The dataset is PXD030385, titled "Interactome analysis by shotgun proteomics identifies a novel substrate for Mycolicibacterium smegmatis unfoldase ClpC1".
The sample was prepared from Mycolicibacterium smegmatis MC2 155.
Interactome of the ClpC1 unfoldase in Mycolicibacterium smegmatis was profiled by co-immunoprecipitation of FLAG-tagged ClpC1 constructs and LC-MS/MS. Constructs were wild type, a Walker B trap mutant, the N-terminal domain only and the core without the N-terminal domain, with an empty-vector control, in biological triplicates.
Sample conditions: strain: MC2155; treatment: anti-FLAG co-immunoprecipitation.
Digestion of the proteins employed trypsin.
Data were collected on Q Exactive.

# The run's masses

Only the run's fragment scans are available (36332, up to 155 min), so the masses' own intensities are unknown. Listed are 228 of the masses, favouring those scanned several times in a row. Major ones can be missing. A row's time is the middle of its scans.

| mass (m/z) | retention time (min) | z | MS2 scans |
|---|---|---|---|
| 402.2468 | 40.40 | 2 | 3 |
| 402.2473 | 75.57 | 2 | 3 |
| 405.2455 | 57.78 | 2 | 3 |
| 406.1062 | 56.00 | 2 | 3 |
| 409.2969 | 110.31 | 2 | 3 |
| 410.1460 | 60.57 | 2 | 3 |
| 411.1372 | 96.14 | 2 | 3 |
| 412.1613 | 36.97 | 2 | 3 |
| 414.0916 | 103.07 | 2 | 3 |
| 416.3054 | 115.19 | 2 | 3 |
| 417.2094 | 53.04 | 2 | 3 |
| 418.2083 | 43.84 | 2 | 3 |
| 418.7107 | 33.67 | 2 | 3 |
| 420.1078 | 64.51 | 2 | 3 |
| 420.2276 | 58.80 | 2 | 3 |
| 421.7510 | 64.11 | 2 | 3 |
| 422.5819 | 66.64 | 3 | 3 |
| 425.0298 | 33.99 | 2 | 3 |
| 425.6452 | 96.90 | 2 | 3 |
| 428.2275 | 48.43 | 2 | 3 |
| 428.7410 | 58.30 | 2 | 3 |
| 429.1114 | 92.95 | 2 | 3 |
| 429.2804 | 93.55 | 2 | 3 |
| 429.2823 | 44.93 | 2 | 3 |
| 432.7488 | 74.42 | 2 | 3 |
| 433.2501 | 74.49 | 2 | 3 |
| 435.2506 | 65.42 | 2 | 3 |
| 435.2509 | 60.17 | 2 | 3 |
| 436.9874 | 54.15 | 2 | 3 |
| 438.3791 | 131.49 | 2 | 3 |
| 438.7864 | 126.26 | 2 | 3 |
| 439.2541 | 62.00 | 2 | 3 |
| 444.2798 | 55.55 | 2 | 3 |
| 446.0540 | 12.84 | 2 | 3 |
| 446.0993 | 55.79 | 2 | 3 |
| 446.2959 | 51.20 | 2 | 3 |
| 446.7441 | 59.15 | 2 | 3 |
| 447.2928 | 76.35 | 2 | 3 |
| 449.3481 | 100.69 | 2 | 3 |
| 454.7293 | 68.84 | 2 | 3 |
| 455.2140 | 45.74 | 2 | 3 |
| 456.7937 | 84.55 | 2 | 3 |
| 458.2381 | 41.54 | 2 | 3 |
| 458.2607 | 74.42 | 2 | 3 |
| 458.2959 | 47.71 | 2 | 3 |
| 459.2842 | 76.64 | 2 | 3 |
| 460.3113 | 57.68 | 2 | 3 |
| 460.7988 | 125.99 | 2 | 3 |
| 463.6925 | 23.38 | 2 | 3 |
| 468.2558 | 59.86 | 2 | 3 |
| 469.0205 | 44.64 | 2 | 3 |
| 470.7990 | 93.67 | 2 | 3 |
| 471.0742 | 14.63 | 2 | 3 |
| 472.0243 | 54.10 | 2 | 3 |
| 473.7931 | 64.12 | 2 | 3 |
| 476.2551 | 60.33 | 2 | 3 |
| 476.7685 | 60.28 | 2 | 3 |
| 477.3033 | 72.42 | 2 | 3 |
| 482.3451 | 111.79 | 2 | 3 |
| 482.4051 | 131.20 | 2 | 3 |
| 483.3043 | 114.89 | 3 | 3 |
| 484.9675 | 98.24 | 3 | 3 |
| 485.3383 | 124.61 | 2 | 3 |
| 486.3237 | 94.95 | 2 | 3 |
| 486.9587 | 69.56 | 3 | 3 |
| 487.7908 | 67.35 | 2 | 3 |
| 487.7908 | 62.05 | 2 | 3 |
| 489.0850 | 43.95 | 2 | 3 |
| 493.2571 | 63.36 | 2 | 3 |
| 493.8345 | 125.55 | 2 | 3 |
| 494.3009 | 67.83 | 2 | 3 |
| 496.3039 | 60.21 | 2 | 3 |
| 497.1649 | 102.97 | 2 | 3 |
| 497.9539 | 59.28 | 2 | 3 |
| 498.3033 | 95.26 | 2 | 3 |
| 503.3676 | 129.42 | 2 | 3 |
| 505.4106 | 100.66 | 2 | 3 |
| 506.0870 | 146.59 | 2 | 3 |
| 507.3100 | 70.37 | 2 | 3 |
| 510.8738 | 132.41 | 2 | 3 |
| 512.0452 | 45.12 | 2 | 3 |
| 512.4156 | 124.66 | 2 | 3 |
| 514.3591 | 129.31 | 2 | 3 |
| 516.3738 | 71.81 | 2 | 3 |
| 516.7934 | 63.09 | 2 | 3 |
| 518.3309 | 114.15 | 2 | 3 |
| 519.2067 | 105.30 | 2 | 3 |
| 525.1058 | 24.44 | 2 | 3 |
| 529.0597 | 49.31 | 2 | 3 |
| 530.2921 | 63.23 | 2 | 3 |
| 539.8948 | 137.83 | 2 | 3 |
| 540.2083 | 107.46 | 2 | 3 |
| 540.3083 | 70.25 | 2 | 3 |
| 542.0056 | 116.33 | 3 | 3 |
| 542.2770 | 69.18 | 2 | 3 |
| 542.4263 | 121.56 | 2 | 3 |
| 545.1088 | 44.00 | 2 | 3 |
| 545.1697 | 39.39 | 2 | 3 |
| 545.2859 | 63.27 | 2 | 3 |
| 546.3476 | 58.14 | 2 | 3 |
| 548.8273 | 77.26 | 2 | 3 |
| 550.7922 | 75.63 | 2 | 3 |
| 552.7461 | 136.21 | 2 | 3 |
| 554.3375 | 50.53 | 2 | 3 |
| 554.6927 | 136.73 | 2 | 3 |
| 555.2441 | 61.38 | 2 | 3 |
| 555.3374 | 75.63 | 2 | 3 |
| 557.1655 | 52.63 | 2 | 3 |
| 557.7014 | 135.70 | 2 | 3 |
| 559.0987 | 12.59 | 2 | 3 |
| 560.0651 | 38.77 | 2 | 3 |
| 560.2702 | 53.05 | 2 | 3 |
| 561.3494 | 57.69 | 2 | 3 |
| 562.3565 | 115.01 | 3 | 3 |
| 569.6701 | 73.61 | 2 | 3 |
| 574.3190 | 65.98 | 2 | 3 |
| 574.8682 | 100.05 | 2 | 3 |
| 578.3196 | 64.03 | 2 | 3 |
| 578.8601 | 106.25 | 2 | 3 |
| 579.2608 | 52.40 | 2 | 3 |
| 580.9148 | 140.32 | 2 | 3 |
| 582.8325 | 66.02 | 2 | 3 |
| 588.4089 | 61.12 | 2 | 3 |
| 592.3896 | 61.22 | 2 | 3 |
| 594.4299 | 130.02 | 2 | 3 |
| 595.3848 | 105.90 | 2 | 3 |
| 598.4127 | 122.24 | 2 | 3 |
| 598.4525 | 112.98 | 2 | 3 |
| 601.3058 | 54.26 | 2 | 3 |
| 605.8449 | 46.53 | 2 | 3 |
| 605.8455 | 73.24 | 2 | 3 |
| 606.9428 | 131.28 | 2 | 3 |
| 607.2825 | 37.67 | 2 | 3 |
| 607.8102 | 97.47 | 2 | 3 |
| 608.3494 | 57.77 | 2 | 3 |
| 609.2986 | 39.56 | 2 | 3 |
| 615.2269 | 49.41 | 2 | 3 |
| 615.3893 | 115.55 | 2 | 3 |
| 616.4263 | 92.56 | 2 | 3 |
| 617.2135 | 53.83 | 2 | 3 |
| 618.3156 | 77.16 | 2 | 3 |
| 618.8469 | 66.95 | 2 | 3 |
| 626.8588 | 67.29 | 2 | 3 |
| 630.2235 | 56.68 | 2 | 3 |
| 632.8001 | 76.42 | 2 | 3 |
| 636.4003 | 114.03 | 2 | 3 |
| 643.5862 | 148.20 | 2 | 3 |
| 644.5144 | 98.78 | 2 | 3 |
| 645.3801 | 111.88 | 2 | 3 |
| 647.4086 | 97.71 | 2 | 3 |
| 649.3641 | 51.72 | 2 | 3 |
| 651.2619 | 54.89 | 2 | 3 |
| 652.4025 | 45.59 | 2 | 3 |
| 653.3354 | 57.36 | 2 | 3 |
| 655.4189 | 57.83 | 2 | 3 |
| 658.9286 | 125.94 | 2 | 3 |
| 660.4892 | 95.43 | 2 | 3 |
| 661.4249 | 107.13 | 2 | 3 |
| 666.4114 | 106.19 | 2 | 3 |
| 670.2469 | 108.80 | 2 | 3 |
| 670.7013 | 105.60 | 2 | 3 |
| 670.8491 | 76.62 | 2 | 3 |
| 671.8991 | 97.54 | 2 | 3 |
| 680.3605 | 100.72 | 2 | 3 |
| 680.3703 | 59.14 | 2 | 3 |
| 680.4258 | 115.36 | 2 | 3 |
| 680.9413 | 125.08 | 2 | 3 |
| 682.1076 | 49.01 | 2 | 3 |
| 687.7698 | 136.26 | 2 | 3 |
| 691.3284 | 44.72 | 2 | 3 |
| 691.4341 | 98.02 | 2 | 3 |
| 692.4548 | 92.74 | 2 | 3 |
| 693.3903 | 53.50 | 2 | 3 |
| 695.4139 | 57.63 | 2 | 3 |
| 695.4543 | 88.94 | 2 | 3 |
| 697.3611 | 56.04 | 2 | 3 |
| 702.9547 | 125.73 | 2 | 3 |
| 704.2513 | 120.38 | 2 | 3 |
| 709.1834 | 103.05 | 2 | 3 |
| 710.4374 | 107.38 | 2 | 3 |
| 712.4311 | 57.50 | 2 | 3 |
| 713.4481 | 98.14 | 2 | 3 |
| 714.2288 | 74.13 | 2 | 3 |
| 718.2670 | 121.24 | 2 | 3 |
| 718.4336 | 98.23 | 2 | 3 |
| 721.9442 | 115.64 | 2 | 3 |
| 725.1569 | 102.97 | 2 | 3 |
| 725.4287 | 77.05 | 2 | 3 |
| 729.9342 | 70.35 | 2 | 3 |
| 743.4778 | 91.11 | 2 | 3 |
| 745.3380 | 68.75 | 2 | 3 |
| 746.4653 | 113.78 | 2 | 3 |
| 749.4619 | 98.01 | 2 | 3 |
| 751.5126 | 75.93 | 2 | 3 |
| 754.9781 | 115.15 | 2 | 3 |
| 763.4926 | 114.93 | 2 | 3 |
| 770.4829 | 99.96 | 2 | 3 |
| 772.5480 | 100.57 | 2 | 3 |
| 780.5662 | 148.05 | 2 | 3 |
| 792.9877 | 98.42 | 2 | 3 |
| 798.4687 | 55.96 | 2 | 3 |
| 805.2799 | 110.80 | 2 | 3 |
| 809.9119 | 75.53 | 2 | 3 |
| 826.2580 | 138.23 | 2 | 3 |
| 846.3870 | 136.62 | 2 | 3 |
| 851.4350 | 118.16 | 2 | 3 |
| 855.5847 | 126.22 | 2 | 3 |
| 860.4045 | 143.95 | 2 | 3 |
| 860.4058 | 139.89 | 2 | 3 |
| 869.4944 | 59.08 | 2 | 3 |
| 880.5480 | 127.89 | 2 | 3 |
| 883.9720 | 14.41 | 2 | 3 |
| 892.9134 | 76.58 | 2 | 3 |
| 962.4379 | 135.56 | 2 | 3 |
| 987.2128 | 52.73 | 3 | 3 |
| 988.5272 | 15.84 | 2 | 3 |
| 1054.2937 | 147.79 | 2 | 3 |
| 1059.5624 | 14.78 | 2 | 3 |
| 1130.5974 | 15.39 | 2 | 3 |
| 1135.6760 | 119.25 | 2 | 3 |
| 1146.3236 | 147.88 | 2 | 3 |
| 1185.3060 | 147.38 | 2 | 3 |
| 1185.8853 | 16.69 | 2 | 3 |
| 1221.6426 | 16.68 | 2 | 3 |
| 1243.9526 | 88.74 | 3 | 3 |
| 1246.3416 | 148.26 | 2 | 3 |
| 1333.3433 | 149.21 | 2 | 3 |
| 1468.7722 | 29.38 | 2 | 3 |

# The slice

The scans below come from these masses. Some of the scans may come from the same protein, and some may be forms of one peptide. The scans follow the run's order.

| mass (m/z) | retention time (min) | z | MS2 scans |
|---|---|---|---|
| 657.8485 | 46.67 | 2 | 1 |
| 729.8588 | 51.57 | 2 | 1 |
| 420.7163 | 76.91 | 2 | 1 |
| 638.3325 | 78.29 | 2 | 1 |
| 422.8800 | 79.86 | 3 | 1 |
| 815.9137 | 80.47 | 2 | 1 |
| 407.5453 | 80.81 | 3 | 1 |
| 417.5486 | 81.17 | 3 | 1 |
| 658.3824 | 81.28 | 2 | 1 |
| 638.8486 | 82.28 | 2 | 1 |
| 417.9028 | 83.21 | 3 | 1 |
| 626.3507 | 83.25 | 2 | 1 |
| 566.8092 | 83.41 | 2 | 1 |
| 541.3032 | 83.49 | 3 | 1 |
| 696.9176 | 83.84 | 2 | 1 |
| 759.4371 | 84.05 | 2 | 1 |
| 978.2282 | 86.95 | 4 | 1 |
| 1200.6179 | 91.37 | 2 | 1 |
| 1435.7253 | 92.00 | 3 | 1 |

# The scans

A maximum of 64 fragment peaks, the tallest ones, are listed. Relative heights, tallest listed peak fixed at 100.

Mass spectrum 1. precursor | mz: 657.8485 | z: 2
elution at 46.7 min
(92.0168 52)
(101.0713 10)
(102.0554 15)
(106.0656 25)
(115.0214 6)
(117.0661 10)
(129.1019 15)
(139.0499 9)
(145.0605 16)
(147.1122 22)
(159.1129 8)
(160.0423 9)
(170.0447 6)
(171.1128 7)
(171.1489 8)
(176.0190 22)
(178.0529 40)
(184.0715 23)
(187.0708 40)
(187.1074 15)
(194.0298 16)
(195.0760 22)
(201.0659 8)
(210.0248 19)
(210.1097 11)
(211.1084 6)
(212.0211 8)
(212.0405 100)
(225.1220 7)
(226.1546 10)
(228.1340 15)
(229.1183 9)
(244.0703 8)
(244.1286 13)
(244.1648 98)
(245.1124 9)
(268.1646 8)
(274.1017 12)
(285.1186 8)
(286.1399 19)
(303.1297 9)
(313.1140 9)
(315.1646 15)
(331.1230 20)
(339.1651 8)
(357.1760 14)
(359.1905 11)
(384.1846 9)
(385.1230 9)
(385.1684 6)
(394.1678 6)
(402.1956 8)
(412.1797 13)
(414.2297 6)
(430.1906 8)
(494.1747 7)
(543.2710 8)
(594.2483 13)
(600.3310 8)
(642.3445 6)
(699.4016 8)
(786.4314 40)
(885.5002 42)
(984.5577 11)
What each peak is:
- Q immonium, 101.0713
- E immonium, 102.0554
- a2+, 117.0661
- y1-H2O+, 129.1019
- b2+, 145.0605
- y1+, 147.1122
- b3-H2O+, 184.0715
- y2-H2O+, 226.1546
- y2+, 244.1648
- internal-SGE, 274.1017
- internal-GEV, 286.1399
- a4+, 303.1297
- b4-H2O+, 313.1140
- internal-SVQ, 315.1646
- b4+, 331.1230
- internal-QID, 357.1760
- y3+, 359.1905
- a5+, 402.1956
- b5-H2O+, 412.1797
- internal-VSVQ, 414.2297
- b5+, 430.1906
- y5+, 600.3310
- y6+, 699.4016
- y7+, 786.4314
- y8+, 885.5002
Putative IDs:
* GSGEVVSVQIDPK: 99%
Source protein: Nucleoid-associated protein MSMEG_6280 (MSMEG_6280, A0R5R1)

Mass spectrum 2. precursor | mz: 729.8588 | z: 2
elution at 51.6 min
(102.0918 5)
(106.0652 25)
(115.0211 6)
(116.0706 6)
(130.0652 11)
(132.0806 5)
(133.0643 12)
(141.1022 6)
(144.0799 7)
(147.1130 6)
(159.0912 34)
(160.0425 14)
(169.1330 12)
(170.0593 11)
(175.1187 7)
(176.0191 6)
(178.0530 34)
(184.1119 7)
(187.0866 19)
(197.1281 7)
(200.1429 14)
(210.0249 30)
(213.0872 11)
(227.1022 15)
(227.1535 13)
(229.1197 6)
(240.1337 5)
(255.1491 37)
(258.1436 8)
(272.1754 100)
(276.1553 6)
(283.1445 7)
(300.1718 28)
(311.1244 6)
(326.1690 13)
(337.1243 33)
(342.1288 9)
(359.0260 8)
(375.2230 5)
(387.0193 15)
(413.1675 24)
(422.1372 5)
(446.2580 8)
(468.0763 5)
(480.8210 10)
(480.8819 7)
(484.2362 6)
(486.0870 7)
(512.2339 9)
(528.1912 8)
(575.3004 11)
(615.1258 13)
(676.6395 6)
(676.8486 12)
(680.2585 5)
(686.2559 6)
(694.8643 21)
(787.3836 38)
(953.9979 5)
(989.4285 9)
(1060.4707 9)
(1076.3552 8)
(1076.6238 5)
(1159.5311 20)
What each peak is:
- y1+, 147.1130
- W immonium, 159.0912
- y2-H2O+, 258.1436
- a2+, 272.1754
- y2+, 276.1553
- b2+, 300.1718
- internal-PDE, 342.1288
- y3+, 375.2230
- internal-PDEA, 413.1675
- y4+, 446.2580
- internal-PDEAV, 512.2339
- y5+, 575.3004
- y7+, 787.3836
- y9+, 989.4285
- y10+, 1060.4707
- y11+, 1159.5311
Putative IDs:
* WIVASDPDEAVEK: 99%
Source protein: F420-dependent glucose-6-phosphate dehydrogenase (fgd, A0QQJ4)

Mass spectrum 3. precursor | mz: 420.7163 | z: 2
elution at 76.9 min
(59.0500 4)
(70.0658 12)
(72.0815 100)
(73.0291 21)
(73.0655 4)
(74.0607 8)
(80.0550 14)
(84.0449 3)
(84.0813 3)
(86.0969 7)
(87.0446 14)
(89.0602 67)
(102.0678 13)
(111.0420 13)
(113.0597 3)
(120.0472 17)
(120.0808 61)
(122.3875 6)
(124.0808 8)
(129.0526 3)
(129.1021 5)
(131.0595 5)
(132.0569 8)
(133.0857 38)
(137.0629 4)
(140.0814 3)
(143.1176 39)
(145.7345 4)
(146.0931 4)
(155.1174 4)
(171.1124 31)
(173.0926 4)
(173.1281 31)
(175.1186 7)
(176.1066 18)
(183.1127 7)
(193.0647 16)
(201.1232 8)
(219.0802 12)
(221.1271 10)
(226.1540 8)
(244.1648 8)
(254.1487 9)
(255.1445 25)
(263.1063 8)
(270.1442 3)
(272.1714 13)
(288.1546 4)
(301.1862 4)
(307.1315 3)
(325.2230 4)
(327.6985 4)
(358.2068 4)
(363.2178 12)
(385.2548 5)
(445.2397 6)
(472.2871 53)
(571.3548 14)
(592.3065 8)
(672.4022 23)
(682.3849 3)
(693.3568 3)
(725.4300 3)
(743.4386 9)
What each peak is:
- P immonium, 70.0658
- T immonium, 74.0607
- K-NH3 immonium, 84.0813
- F immonium, 120.0808
- y1-H2O+, 129.1021
- a2+, 221.1271
- y2-H2O+, 226.1540
- y2+, 244.1648
- y3+, 301.1862
- y4+, 358.2068
- y5+, 445.2397
- y6+, 592.3065
- y7+, 693.3568
Putative IDs:
* FTFSGGPK: 90%
Source protein: ATP-dependent Clp protease ATP-binding subunit ClpC1 (clpC1, A0R574)

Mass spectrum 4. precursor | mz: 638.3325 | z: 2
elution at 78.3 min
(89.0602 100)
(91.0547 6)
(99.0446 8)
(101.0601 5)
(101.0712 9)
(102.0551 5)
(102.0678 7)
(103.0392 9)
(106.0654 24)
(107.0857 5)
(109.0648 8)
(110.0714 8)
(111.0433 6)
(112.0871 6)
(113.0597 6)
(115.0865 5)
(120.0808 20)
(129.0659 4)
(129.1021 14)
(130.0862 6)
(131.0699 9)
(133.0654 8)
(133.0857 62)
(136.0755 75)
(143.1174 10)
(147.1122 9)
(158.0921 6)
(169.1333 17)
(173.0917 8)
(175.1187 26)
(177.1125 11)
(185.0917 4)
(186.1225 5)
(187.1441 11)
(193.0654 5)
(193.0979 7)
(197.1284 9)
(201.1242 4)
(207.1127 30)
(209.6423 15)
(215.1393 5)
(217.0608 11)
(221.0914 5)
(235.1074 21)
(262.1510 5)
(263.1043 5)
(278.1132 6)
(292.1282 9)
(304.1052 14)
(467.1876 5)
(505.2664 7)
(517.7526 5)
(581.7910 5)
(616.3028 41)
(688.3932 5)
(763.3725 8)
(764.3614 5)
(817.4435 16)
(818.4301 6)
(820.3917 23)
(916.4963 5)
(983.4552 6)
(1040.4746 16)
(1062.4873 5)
What each peak is:
- E immonium, 102.0551
- R-NH3 immonium, 112.0871
- F immonium, 120.0808
- y1-NH3+, 158.0921
- y1+, 175.1187
- a2+, 235.1074
- b2+, 263.1043
- y6+, 688.3932
- y7+, 817.4435
- y8+, 916.4963
Putative IDs:
* DFPVETTPLTR: 90%
Source protein: Lysine--tRNA ligase (lysS1, I7FU37)
Another precursor seems to contribute: AYGYGFPSAGER (2+), giving b3+ 292.1282, y6+ 616.3028, y7+ 763.3725, y8+ 820.3917, y9+ 983.4552, y10+ 1040.4746

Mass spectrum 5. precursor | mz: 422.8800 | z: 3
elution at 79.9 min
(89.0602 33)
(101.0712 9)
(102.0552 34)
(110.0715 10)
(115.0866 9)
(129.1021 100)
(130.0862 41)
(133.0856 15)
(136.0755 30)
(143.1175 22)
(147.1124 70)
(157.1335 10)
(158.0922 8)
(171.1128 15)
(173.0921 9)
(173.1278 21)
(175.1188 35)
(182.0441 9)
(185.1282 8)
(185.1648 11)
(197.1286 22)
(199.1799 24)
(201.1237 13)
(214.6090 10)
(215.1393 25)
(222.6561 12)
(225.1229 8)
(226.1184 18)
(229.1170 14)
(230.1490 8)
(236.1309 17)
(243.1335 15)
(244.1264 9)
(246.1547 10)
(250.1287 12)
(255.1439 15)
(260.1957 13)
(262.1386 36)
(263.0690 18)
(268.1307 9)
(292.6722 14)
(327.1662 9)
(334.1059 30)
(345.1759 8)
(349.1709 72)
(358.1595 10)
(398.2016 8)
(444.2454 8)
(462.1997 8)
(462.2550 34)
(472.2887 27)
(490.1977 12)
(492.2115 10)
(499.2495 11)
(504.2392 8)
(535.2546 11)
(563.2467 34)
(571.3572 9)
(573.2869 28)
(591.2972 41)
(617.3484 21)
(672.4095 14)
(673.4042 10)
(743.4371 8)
What each peak is:
- E immonium, 102.0552
- y1-H2O+, 129.1021
- y1-NH3+, 130.0862
- y1+, 147.1124
- b3++, 173.0921
- b2+, 230.1490
- y2-H2O+, 244.1264
- y2+, 262.1386
- b3-H2O+, 327.1662
- internal-DM(+15.99)A, 334.1059
- b3+, 345.1759
- y3+, 349.1709
- y4-H2O+, 444.2454
- internal-KDM(+15.99)A, 462.1997
- y4+, 462.2550
- b4+, 492.2115
- b5-CH4SO+, 499.2495
- a5+, 535.2546
- b5+, 563.2467
- y5-H2O+, 573.2869
- y5+, 591.2972
Putative IDs:
* TKDM(+15.99)ALELSDK: 99%
Source protein: ATP-dependent Clp protease ATP-binding subunit ClpC1 (clpC1, A0R574)

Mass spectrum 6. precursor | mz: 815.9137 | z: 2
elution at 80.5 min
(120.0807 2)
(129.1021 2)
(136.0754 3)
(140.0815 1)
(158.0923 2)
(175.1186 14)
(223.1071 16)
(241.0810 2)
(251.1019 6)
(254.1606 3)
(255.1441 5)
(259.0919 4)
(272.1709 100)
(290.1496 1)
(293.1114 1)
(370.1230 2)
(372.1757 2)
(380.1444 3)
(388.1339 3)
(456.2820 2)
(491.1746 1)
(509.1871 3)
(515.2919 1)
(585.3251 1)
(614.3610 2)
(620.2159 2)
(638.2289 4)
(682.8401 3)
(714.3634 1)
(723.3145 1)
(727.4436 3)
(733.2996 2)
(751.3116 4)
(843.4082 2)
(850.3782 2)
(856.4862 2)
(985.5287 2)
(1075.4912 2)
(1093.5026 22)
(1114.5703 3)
What each peak is: no ion series assigned
Putative IDs: no confident match

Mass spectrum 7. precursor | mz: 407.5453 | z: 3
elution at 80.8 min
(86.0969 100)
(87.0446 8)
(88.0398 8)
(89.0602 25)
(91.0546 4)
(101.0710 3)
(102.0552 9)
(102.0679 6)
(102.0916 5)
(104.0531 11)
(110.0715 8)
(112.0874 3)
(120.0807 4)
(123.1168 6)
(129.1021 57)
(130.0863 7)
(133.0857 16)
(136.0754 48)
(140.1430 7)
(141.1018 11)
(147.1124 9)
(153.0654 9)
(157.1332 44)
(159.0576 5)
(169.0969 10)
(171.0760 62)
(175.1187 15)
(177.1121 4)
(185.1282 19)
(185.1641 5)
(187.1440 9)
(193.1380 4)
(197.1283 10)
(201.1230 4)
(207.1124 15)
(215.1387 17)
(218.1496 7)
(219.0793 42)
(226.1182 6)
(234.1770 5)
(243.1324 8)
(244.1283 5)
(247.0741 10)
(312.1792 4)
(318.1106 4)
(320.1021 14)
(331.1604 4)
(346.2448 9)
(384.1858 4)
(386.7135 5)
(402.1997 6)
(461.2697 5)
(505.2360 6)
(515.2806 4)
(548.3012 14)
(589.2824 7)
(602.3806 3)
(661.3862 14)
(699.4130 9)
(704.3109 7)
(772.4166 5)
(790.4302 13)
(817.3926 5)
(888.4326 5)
What each peak is:
- L/I immonium, 86.0969
- a1+, 88.0398
- E immonium, 102.0552
- M immonium, 104.0531
- y1-H2O+, 129.1021
- y1-NH3+, 130.0863
- y1+, 147.1124
- y2-NH3+, 201.1230
- y2+, 218.1496
- a2+, 219.0793
- b2+, 247.0741
- b3+, 318.1106
- internal-SDK, 331.1604
- y3+, 346.2448
- y7-H2O++, 386.7135
- internal-SDKA, 402.1997
- y4+, 461.2697
- y5+, 548.3012
- y6+, 661.3862
- y7-H2O+, 772.4166
- y7+, 790.4302
Putative IDs:
* DMALELSDKAK: 99%
Source protein: ATP-dependent Clp protease ATP-binding subunit ClpC1 (clpC1, A0R574)

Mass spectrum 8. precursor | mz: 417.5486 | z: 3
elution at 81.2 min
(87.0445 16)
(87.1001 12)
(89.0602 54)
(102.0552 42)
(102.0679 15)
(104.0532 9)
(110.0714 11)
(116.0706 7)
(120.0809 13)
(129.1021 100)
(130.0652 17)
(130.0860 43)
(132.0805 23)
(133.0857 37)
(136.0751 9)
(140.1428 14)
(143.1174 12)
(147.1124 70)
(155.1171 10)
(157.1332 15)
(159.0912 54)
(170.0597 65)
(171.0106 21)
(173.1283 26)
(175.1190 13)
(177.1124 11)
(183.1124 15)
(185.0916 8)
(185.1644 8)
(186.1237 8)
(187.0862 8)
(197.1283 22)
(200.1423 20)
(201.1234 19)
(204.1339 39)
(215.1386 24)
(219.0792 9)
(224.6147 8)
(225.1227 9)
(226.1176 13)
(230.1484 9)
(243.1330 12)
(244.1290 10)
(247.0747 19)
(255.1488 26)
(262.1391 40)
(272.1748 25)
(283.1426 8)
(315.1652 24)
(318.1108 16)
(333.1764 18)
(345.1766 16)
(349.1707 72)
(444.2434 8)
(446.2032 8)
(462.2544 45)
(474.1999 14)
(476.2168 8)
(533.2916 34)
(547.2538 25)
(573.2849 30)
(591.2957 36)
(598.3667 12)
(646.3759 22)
Relative to scan 5, this peptide measures about 15.99 Da lighter. Shared peaks include that scan's b2+, b3+, y1+, y2+, y3+, y4+ and y5+. Moved by the same mass: scan 5's b4+ to 476.2168, b5+ to 547.2538.
What each peak is:
- E immonium, 102.0552
- M immonium, 104.0532
- y1-H2O+, 129.1021
- y1-NH3+, 130.0860
- y1+, 147.1124
- b2+, 230.1484
- y2-H2O+, 244.1290
- y2+, 262.1391
- internal-DMA, 318.1108
- b3+, 345.1766
- y3+, 349.1707
- y4-H2O+, 444.2434
- internal-KDMA, 446.2032
- y4+, 462.2544
- b4+, 476.2168
- b5+, 547.2538
- y5-H2O+, 573.2849
- y5+, 591.2957
Putative IDs:
* TKDMALELSDK: 99%
Source protein: ATP-dependent Clp protease ATP-binding subunit ClpC1 (clpC1, A0R574)

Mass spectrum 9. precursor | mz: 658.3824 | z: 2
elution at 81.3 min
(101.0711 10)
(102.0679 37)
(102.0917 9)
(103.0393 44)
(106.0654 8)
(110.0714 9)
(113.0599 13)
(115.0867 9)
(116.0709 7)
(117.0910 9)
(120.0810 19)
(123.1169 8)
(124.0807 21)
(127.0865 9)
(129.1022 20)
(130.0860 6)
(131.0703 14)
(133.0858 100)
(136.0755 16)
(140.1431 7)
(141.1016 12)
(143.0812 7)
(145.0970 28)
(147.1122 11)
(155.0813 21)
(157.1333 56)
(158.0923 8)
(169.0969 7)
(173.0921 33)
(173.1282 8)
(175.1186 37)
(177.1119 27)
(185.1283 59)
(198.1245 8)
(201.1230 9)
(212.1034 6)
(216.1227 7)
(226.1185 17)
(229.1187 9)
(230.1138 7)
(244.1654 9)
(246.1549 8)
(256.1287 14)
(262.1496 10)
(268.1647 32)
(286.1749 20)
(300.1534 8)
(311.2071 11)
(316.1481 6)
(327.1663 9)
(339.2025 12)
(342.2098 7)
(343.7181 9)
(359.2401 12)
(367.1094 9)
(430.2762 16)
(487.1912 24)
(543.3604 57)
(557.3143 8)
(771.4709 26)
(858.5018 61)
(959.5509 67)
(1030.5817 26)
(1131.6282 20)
What each peak is:
- internal-AT-CO, 145.0970
- internal-AT-H2O, 155.0813
- a2+, 157.1333
- y1-NH3+, 158.0923
- internal-AT, 173.0921
- internal-SI-CO, 173.1282
- y1+, 175.1186
- b2+, 185.1283
- internal-SI, 201.1230
- internal-ID, 229.1187
- y2+, 246.1549
- b3-H2O+, 268.1647
- b3+, 286.1749
- internal-DLA, 300.1534
- internal-SID, 316.1481
- b4-H2O+, 339.2025
- y3-NH3+, 342.2098
- y3+, 359.2401
- y4+, 430.2762
- y5+, 543.3604
- y11-H2O++, 557.3143
- y7+, 771.4709
- y8+, 858.5018
- y9+, 959.5509
- y10+, 1030.5817
- y11+, 1131.6282
Putative IDs:
* LATATSIDLALAR: 99%
Source protein: Uncharacterized protein (MSMEI_0215, I7G1D9)

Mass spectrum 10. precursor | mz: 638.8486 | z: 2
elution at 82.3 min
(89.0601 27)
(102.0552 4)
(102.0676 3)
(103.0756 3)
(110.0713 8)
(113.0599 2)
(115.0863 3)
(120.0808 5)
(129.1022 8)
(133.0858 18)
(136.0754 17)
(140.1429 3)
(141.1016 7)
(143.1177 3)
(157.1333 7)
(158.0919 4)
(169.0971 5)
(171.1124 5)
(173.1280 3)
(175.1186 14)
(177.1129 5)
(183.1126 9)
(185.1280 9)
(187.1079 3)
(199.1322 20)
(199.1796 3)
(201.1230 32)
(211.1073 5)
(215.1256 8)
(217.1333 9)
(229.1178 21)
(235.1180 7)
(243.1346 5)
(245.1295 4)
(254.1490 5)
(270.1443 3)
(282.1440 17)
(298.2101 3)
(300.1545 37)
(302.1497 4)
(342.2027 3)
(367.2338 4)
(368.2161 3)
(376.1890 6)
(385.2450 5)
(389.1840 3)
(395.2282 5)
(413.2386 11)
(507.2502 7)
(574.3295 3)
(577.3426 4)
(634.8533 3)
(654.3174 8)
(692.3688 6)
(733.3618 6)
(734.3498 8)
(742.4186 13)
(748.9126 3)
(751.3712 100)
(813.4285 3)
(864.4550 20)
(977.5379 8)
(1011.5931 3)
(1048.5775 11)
What each peak is:
- a1+, 102.0552
- F immonium, 120.0808
- internal-VA-CO, 143.1177
- internal-AL-CO, 157.1333
- y1-NH3+, 158.0919
- internal-VA, 171.1124
- y1+, 175.1186
- internal-AL, 185.1280
- a2+, 201.1230
- b2-H2O+, 211.1073
- internal-PF-CO, 217.1333
- b2+, 229.1178
- internal-PF, 245.1295
- b3-H2O+, 282.1440
- internal-ALL, 298.2101
- b3+, 300.1545
- internal-PFG, 302.1497
- y7++, 376.1890
- a4+, 385.2450
- internal-PFGS, 389.1840
- b4-H2O+, 395.2282
- b4+, 413.2386
- y5+, 507.2502
- y11++, 574.3295
- y6+, 654.3174
- y7-H2O+, 733.3618
- y7-NH3+, 734.3498
- y7+, 751.3712
- y8+, 864.4550
- y9+, 977.5379
- y10+, 1048.5775
Putative IDs:
* EVALLPFGSSTR: 99%
Source protein: Small ribosomal subunit protein bS18B (rpsR2, A0R7F7)

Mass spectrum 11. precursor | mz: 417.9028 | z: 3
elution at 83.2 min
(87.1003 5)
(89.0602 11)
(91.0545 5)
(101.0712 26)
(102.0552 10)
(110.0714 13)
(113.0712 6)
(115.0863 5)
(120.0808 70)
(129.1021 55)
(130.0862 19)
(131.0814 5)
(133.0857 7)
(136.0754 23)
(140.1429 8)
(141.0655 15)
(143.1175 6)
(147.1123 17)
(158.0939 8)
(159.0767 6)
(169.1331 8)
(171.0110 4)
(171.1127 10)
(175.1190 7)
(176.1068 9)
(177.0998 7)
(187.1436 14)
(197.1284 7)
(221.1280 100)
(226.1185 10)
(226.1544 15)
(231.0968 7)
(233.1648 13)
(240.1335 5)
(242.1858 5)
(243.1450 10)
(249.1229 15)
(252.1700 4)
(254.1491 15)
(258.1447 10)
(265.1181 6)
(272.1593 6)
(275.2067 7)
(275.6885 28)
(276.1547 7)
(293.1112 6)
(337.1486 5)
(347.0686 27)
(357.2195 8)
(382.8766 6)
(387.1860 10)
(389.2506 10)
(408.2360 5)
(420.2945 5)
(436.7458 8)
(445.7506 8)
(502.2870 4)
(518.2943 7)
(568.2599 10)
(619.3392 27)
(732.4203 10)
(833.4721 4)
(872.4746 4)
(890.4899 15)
What each peak is:
- E immonium, 102.0552
- F immonium, 120.0808
- y1-H2O+, 129.1021
- y1-NH3+, 130.0862
- internal-GT-CO, 131.0814
- internal-GT-H2O, 141.0655
- internal-LG-CO, 143.1175
- y1+, 147.1123
- internal-GT, 159.0767
- internal-LG, 171.1127
- a2+, 221.1280
- internal-TE, 231.0968
- internal-NK, 243.1450
- b2+, 249.1229
- internal-LGT-H2O, 254.1491
- internal-LGT, 272.1593
- y2+, 275.2067
- y3+, 389.2506
- y7-H2O++, 408.2360
- y8-H2O++, 436.7458
- y8++, 445.7506
- y9++, 502.2870
- y4+, 518.2943
- y5+, 619.3392
- y6+, 732.4203
- y7+, 833.4721
- y8-H2O+, 872.4746
- y8+, 890.4899
Putative IDs:
* TFLGTLTENKK: 99%
Source protein: Large ribosomal subunit protein uL4 (rplD, A0QSD2)

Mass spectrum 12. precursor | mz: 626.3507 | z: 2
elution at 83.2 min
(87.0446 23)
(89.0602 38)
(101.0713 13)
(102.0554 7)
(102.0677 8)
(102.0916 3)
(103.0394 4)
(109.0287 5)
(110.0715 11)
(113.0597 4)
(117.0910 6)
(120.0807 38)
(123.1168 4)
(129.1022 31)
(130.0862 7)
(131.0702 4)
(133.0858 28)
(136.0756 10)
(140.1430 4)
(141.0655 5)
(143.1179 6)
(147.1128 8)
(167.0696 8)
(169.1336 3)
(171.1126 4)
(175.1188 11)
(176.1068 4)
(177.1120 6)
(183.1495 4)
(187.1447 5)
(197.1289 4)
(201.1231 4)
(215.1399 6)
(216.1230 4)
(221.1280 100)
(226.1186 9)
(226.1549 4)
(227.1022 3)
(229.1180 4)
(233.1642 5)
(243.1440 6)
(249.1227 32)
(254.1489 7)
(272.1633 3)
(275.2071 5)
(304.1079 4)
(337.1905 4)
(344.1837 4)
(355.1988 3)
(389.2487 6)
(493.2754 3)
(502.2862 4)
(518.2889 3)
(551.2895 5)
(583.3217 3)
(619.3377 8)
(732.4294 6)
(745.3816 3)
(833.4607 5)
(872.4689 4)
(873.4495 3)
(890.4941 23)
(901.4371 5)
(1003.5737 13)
Same neutral mass as scan 11, at another charge and at about the same time. Shared peaks include that scan's y2+, y3+, y4+, y5+, y6+, y7+, y8+ and y9++.
What each peak is:
- E immonium, 102.0554
- F immonium, 120.0807
- y1-H2O+, 129.1022
- y1-NH3+, 130.0862
- internal-LG-CO, 143.1179
- y1+, 147.1128
- internal-LG, 171.1126
- internal-TL-CO, 187.1447
- internal-TL-H2O, 197.1289
- internal-TL, 215.1399
- a2+, 221.1280
- internal-NK, 243.1440
- b2+, 249.1227
- y2+, 275.2071
- y3+, 389.2487
- y9++, 502.2862
- y4+, 518.2889
- y5+, 619.3377
- y6+, 732.4294
- y7+, 833.4607
- y8-H2O+, 872.4689
- y8+, 890.4941
- y9+, 1003.5737
Putative IDs:
* TFLGTLTENKK: 99%
Source protein: Large ribosomal subunit protein uL4 (rplD, A0QSD2)

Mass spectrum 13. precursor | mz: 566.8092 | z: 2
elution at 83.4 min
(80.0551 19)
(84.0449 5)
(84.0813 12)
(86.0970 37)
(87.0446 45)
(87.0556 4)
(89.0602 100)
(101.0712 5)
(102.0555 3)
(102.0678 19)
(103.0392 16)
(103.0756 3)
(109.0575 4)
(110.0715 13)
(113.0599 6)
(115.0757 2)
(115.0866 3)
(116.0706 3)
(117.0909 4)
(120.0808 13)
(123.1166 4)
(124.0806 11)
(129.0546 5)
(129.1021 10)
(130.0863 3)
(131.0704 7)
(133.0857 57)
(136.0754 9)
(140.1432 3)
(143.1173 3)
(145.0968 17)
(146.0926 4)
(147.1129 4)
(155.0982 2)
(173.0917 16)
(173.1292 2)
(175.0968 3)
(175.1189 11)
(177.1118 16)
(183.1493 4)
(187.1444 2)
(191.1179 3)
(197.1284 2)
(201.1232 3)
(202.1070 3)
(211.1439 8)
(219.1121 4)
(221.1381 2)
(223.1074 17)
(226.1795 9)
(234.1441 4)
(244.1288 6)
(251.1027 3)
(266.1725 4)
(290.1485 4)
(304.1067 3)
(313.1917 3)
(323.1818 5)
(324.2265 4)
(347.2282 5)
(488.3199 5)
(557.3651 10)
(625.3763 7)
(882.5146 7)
What each peak is:
- L/I immonium, 86.0970
- H immonium, 110.0715
- Y immonium, 136.0754
- y1+, 175.1189
- a2+, 223.1074
- b2+, 251.1027
- y5++, 313.1917
- y4+, 488.3199
- y5+, 625.3763
- y8+, 882.5146
Putative IDs:
* SYGSIHSLLR: 90%
Source protein: Conserved domain protein (MSMEG_3141, A0QX18)

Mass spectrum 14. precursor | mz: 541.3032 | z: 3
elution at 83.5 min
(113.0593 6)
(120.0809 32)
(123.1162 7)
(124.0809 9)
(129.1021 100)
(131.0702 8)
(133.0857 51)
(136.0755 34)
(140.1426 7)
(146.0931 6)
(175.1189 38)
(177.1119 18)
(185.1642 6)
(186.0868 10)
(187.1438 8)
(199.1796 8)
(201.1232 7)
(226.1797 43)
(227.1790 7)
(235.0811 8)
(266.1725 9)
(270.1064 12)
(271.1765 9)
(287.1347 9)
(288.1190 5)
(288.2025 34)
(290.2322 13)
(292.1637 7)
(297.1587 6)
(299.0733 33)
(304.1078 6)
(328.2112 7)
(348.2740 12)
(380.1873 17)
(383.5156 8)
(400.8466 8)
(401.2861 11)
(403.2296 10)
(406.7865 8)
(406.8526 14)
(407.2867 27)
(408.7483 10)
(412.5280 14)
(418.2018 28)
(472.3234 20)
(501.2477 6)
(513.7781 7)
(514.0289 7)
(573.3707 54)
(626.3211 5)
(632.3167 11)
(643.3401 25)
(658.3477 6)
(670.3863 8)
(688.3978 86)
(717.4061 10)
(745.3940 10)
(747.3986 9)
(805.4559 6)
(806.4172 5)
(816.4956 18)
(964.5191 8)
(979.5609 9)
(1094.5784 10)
What each peak is:
- Y immonium, 136.0755
- y1+, 175.1189
- internal-DTA-H2O, 270.1064
- y2-NH3+, 271.1765
- internal-GQT, 287.1347
- internal-DTA, 288.1190
- y2+, 288.2025
- b3-NH3+, 297.1587
- y3+, 401.2861
- y7++, 408.7483
- y4+, 472.3234
- y5+, 573.3707
- b6+, 643.3401
- y6-H2O+, 670.3863
- y6+, 688.3978
- y13++, 747.3986
- y7+, 816.4956
- y8+, 979.5609
- y9+, 1094.5784
Putative IDs:
* KGQTIDYKDTALLR: 99%
Source protein: Small ribosomal subunit protein bS18B (rpsR2, A0R7F7)

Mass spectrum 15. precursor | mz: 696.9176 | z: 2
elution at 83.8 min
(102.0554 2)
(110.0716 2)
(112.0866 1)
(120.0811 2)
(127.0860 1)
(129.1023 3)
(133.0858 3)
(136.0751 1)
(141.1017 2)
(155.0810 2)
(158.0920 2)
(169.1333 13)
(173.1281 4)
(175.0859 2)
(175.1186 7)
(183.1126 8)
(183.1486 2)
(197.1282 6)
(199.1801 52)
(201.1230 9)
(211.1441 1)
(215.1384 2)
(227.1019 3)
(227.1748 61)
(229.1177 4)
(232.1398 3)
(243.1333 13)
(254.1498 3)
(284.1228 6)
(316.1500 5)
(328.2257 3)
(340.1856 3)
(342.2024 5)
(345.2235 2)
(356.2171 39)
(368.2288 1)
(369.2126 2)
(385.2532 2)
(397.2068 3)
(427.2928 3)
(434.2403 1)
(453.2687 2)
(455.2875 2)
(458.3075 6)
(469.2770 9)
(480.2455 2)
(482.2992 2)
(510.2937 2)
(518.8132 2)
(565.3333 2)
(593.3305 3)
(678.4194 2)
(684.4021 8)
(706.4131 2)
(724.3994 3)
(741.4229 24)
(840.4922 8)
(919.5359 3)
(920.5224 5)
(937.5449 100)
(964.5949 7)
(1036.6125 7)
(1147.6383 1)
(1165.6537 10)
What each peak is:
- R-NH3 immonium, 112.0866
- y1-NH3+, 158.0920
- a2+, 173.1281
- y1+, 175.1186
- b2-H2O+, 183.1126
- b2+, 201.1230
- b3+, 316.1500
- y3-NH3+, 368.2288
- y3+, 385.2532
- y9+, 964.5949
Putative IDs:
* SLDLPANLAIPLR: 90%
Source protein: ABC transporter ATP-binding protein (MSMEI_1911, I7FHY8)

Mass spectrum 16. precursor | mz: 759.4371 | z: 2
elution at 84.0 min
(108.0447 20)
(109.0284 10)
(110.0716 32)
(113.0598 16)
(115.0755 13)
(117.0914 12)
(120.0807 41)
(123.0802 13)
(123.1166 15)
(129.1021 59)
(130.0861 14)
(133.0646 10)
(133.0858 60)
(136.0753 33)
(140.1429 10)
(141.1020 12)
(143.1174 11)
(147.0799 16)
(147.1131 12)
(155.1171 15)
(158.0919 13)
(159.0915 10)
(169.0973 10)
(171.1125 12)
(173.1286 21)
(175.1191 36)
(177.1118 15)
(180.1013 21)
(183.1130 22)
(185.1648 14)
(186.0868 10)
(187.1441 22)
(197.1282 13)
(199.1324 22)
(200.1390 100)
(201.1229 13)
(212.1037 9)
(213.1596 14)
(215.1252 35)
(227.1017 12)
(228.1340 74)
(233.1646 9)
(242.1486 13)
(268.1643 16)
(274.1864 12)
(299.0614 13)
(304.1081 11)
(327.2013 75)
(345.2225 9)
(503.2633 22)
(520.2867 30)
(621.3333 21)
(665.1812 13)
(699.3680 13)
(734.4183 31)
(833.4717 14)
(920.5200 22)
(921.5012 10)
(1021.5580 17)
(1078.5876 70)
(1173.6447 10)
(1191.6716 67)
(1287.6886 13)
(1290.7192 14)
What each peak is:
- F immonium, 120.0807
- internal-LG-CO, 143.1174
- y1-NH3+, 158.0919
- internal-LG, 171.1125
- y1+, 175.1191
- internal-LV-CO, 185.1648
- a2+, 200.1390
- internal-LV, 213.1596
- b2+, 228.1340
- b3+, 327.2013
- y4-NH3+, 503.2633
- y4+, 520.2867
- y5+, 621.3333
- y6+, 734.4183
- y8+, 920.5200
- y9+, 1021.5580
- y10+, 1078.5876
- y11+, 1191.6716
Putative IDs:
* NLVLGTSVLTPTFR: 99%
Source protein: F420-dependent glucose-6-phosphate dehydrogenase (fgd, A0QQJ4)

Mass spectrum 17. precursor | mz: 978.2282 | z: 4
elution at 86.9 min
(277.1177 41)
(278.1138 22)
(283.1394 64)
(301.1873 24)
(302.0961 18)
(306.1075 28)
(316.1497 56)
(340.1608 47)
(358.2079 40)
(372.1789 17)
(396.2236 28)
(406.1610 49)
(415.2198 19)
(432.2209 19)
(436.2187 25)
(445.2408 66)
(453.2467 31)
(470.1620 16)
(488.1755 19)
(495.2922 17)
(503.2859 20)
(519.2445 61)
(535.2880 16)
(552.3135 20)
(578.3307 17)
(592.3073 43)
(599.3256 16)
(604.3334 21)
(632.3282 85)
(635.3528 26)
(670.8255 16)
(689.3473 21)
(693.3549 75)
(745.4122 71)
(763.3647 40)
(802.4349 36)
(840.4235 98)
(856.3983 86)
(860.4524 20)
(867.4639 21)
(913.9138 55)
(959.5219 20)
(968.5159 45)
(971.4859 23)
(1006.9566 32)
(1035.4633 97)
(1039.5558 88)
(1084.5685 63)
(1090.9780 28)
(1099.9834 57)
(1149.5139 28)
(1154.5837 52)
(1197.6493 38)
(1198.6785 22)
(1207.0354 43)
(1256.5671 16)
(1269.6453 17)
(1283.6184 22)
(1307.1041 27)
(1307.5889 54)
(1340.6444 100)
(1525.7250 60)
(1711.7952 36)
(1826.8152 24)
What each peak is:
- internal-FE, 277.1177
- internal-PGQ, 283.1394
- y3+, 301.1873
- internal-DGE, 302.0961
- internal-TVD, 316.1497
- internal-GPGQ, 340.1608
- y4+, 358.2079
- internal-EEI, 372.1789
- internal-PGQL, 396.2236
- internal-FEE, 406.1610
- internal-VTVD, 415.2198
- y5+, 445.2408
- internal-EGWD, 488.1755
- internal-PGQLV, 495.2922
- b4+, 503.2859
- internal-LFEE, 519.2445
- y6+, 592.3073
- a5+, 604.3334
- b5+, 632.3282
- y13++, 670.8255
- y7+, 693.3549
- b6+, 745.4122
- y15++, 763.3647
- b7+, 802.4349
- y8+, 840.4235
- y17++, 856.3983
- y18++, 913.9138
- y9+, 968.5159
- y19++, 1006.9566
- y20++, 1035.4633
- y10+, 1039.5558
- b10+, 1084.5685
- y21-H2O++, 1090.9780
- y21++, 1099.9834
- y22++, 1149.5139
- y11+, 1154.5837
- b11+, 1197.6493
- y23++, 1207.0354
- y24++, 1256.5671
- y12+, 1283.6184
- y13+, 1340.6444
- y15+, 1525.7250
- y17+, 1711.7952
- y18+, 1826.8152
Putative IDs:
* ILFEEIGPGQLVTVDVEGWDGEGQGEDAKFTFSGGPK at M+1: 99%
Source protein: ATP-dependent Clp protease ATP-binding subunit ClpC1 (clpC1, A0R574)

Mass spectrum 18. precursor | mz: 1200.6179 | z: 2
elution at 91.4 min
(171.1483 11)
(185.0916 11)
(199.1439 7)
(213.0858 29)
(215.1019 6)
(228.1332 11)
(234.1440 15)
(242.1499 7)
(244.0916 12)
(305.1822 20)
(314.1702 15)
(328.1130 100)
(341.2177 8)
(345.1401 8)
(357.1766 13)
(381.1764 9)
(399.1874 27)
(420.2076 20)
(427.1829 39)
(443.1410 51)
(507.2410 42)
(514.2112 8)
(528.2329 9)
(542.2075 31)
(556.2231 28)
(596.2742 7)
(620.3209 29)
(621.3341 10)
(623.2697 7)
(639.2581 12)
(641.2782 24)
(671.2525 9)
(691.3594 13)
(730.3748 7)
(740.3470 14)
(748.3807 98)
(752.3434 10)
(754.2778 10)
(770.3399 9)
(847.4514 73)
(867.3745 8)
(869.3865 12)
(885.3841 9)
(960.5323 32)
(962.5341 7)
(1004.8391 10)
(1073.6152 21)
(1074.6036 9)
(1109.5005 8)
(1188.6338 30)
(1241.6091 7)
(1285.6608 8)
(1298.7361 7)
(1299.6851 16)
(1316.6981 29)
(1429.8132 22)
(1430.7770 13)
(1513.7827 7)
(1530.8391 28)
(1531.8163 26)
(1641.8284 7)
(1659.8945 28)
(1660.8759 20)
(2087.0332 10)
What each peak is:
- a2+, 171.1483
- internal-DP-CO, 185.0916
- b2+, 199.1439
- internal-DP, 213.0858
- internal-VD, 215.1019
- internal-VGA, 228.1332
- y2+, 234.1440
- internal-LQ, 242.1499
- internal-QD, 244.0916
- y3+, 305.1822
- b3+, 314.1702
- internal-DPD, 328.1130
- internal-IVGA, 341.2177
- internal-LQD, 357.1766
- y4+, 420.2076
- internal-VDPD, 427.1829
- internal-DPDD, 443.1410
- y5+, 507.2410
- internal-PDDVE, 556.2231
- y6+, 620.3209
- b6-H2O+, 623.2697
- b6+, 641.2782
- y7+, 691.3594
- y8-H2O+, 730.3748
- b7+, 740.3470
- y8+, 748.3807
- y9+, 847.4514
- b8+, 869.3865
- y10+, 960.5323
- y11+, 1073.6152
- y12+, 1188.6338
- y13-NH3+, 1299.6851
- y13+, 1316.6981
- y15+, 1530.8391
- y16+, 1659.8945
Putative IDs:
* VVDPDDVETLQDLIVGALSDASK at M+1: 98%
Source protein: Nucleoid-associated protein MSMEG_6280 (MSMEG_6280, A0R5R1)

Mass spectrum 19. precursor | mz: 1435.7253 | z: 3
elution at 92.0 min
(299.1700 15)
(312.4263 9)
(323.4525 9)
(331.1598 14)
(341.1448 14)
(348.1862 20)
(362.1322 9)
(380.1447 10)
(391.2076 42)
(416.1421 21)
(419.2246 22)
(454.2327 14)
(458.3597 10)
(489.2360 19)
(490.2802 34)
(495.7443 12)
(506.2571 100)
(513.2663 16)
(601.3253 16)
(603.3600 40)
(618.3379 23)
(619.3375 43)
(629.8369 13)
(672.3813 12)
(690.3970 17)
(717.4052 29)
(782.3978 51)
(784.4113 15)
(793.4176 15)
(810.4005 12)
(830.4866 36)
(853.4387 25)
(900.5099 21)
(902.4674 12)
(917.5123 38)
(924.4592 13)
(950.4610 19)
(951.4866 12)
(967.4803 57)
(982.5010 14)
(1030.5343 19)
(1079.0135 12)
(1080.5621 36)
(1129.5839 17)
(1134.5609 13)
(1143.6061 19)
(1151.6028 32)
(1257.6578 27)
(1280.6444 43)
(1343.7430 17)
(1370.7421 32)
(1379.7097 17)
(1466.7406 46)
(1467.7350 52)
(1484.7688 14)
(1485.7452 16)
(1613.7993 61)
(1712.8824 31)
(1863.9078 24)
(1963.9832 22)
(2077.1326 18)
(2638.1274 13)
What each peak is:
- internal-LNA, 299.1700
- y3-NH3+, 331.1598
- internal-PDQ, 341.1448
- y3+, 348.1862
- internal-TYD-H2O, 362.1322
- internal-TYD, 380.1447
- internal-PGVH, 391.2076
- internal-NADD, 416.1421
- y4+, 419.2246
- y5-NH3+, 489.2360
- y5+, 506.2571
- y6-H2O+, 601.3253
- internal-PGVHVI, 603.3600
- b6+, 618.3379
- y6+, 619.3375
- b7+, 717.4052
- y7+, 782.3978
- b15-H2O++, 784.4113
- b15++, 793.4176
- b8+, 830.4866
- y8+, 853.4387
- b9+, 917.5123
- y9-NH3+, 950.4610
- y9+, 967.4803
- y10+, 1080.5621
- b11+, 1129.5839
- y11-NH3+, 1134.5609
- y11+, 1151.6028
- b12+, 1257.6578
- y12+, 1280.6444
- b13+, 1370.7421
- y13+, 1379.7097
- y14+, 1466.7406
- b14-NH3+, 1467.7350
- b14+, 1484.7688
- y15+, 1613.7993
- y16+, 1712.8824
- b17+, 1863.9078
Putative IDs:
* NLPGVHVISPDQLNTYDVLNADDVVFSVEALNAYISANSK at M+3: 95%
Source protein: Large ribosomal subunit protein uL4 (rplD, A0QSD2)

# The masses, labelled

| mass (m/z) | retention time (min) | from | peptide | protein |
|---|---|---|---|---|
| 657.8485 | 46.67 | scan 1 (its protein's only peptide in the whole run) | GSGEVVSVQIDPK | Nucleoid-associated protein MSMEG_6280 (A0R5R1) (rests on one peptide) |
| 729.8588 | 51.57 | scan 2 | WIVASDPDEAVEK | fgd |
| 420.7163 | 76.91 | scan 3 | FTFSGGPK | clpC1 |
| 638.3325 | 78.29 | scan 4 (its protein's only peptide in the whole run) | DFPVETTPLTR | lysS1 (rests on one peptide) |
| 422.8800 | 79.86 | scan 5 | TKDM(+15.99)ALELSDK | clpC1 |
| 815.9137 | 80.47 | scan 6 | unknown | - |
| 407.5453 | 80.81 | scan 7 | DMALELSDKAK | clpC1 |
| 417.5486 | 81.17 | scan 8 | TKDMALELSDK | clpC1 |
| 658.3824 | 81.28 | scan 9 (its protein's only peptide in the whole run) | LATATSIDLALAR | Uncharacterized protein (I7G1D9) (rests on one peptide) |
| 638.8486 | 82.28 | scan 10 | EVALLPFGSSTR | rpsR2 |
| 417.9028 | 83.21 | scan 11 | TFLGTLTENKK | rplD |
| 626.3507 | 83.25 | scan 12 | TFLGTLTENKK | rplD |
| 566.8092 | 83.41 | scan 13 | SYGSIHSLLR | Conserved domain protein (A0QX18) |
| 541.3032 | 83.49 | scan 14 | KGQTIDYKDTALLR | rpsR2 |
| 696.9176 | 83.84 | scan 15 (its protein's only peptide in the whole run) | SLDLPANLAIPLR | ABC transporter ATP-binding protein (I7FHY8) (rests on one peptide) |
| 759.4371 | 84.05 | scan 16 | NLVLGTSVLTPTFR | fgd |
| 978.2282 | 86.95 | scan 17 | ILFEEIGPGQLVTVDVEGWDGEGQGEDAKFTFSGGPK at M+1 | clpC1 |
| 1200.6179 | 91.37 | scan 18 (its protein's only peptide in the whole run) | VVDPDDVETLQDLIVGALSDASK at M+1 | Nucleoid-associated protein MSMEG_6280 (A0R5R1) (rests on one peptide) |
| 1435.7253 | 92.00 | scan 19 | NLPGVHVISPDQLNTYDVLNADDVVFSVEALNAYISANSK at M+3 | rplD |

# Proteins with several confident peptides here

- Scans 1 and 18: 2 peptides of Nucleoid-associated protein MSMEG_6280 (MSMEG_6280, A0R5R1). These scans cover residues 42-77 of its 102 residues.
- Scans 2 and 16: 2 peptides of F420-dependent glucose-6-phosphate dehydrogenase (fgd, A0QQJ4). These scans cover residues 67-80 and 284-296 of its 336 residues.
- Scans 3, 5, 7, 8 and 17: 4 peptides of ATP-dependent Clp protease ATP-binding subunit ClpC1 (clpC1, A0R574). These scans cover residues 744-756 and 789-825 of its 848 residues.
- Scans 10 and 14: 2 peptides of Small ribosomal subunit protein bS18B (rpsR2, A0R7F7). These scans cover residues 26-39 and 73-84 of its 84 residues.
- Scans 11, 12 and 19: 2 peptides of Large ribosomal subunit protein uL4 (rplD, A0QSD2). These scans cover residues 143-153 and 171-210 of its 215 residues.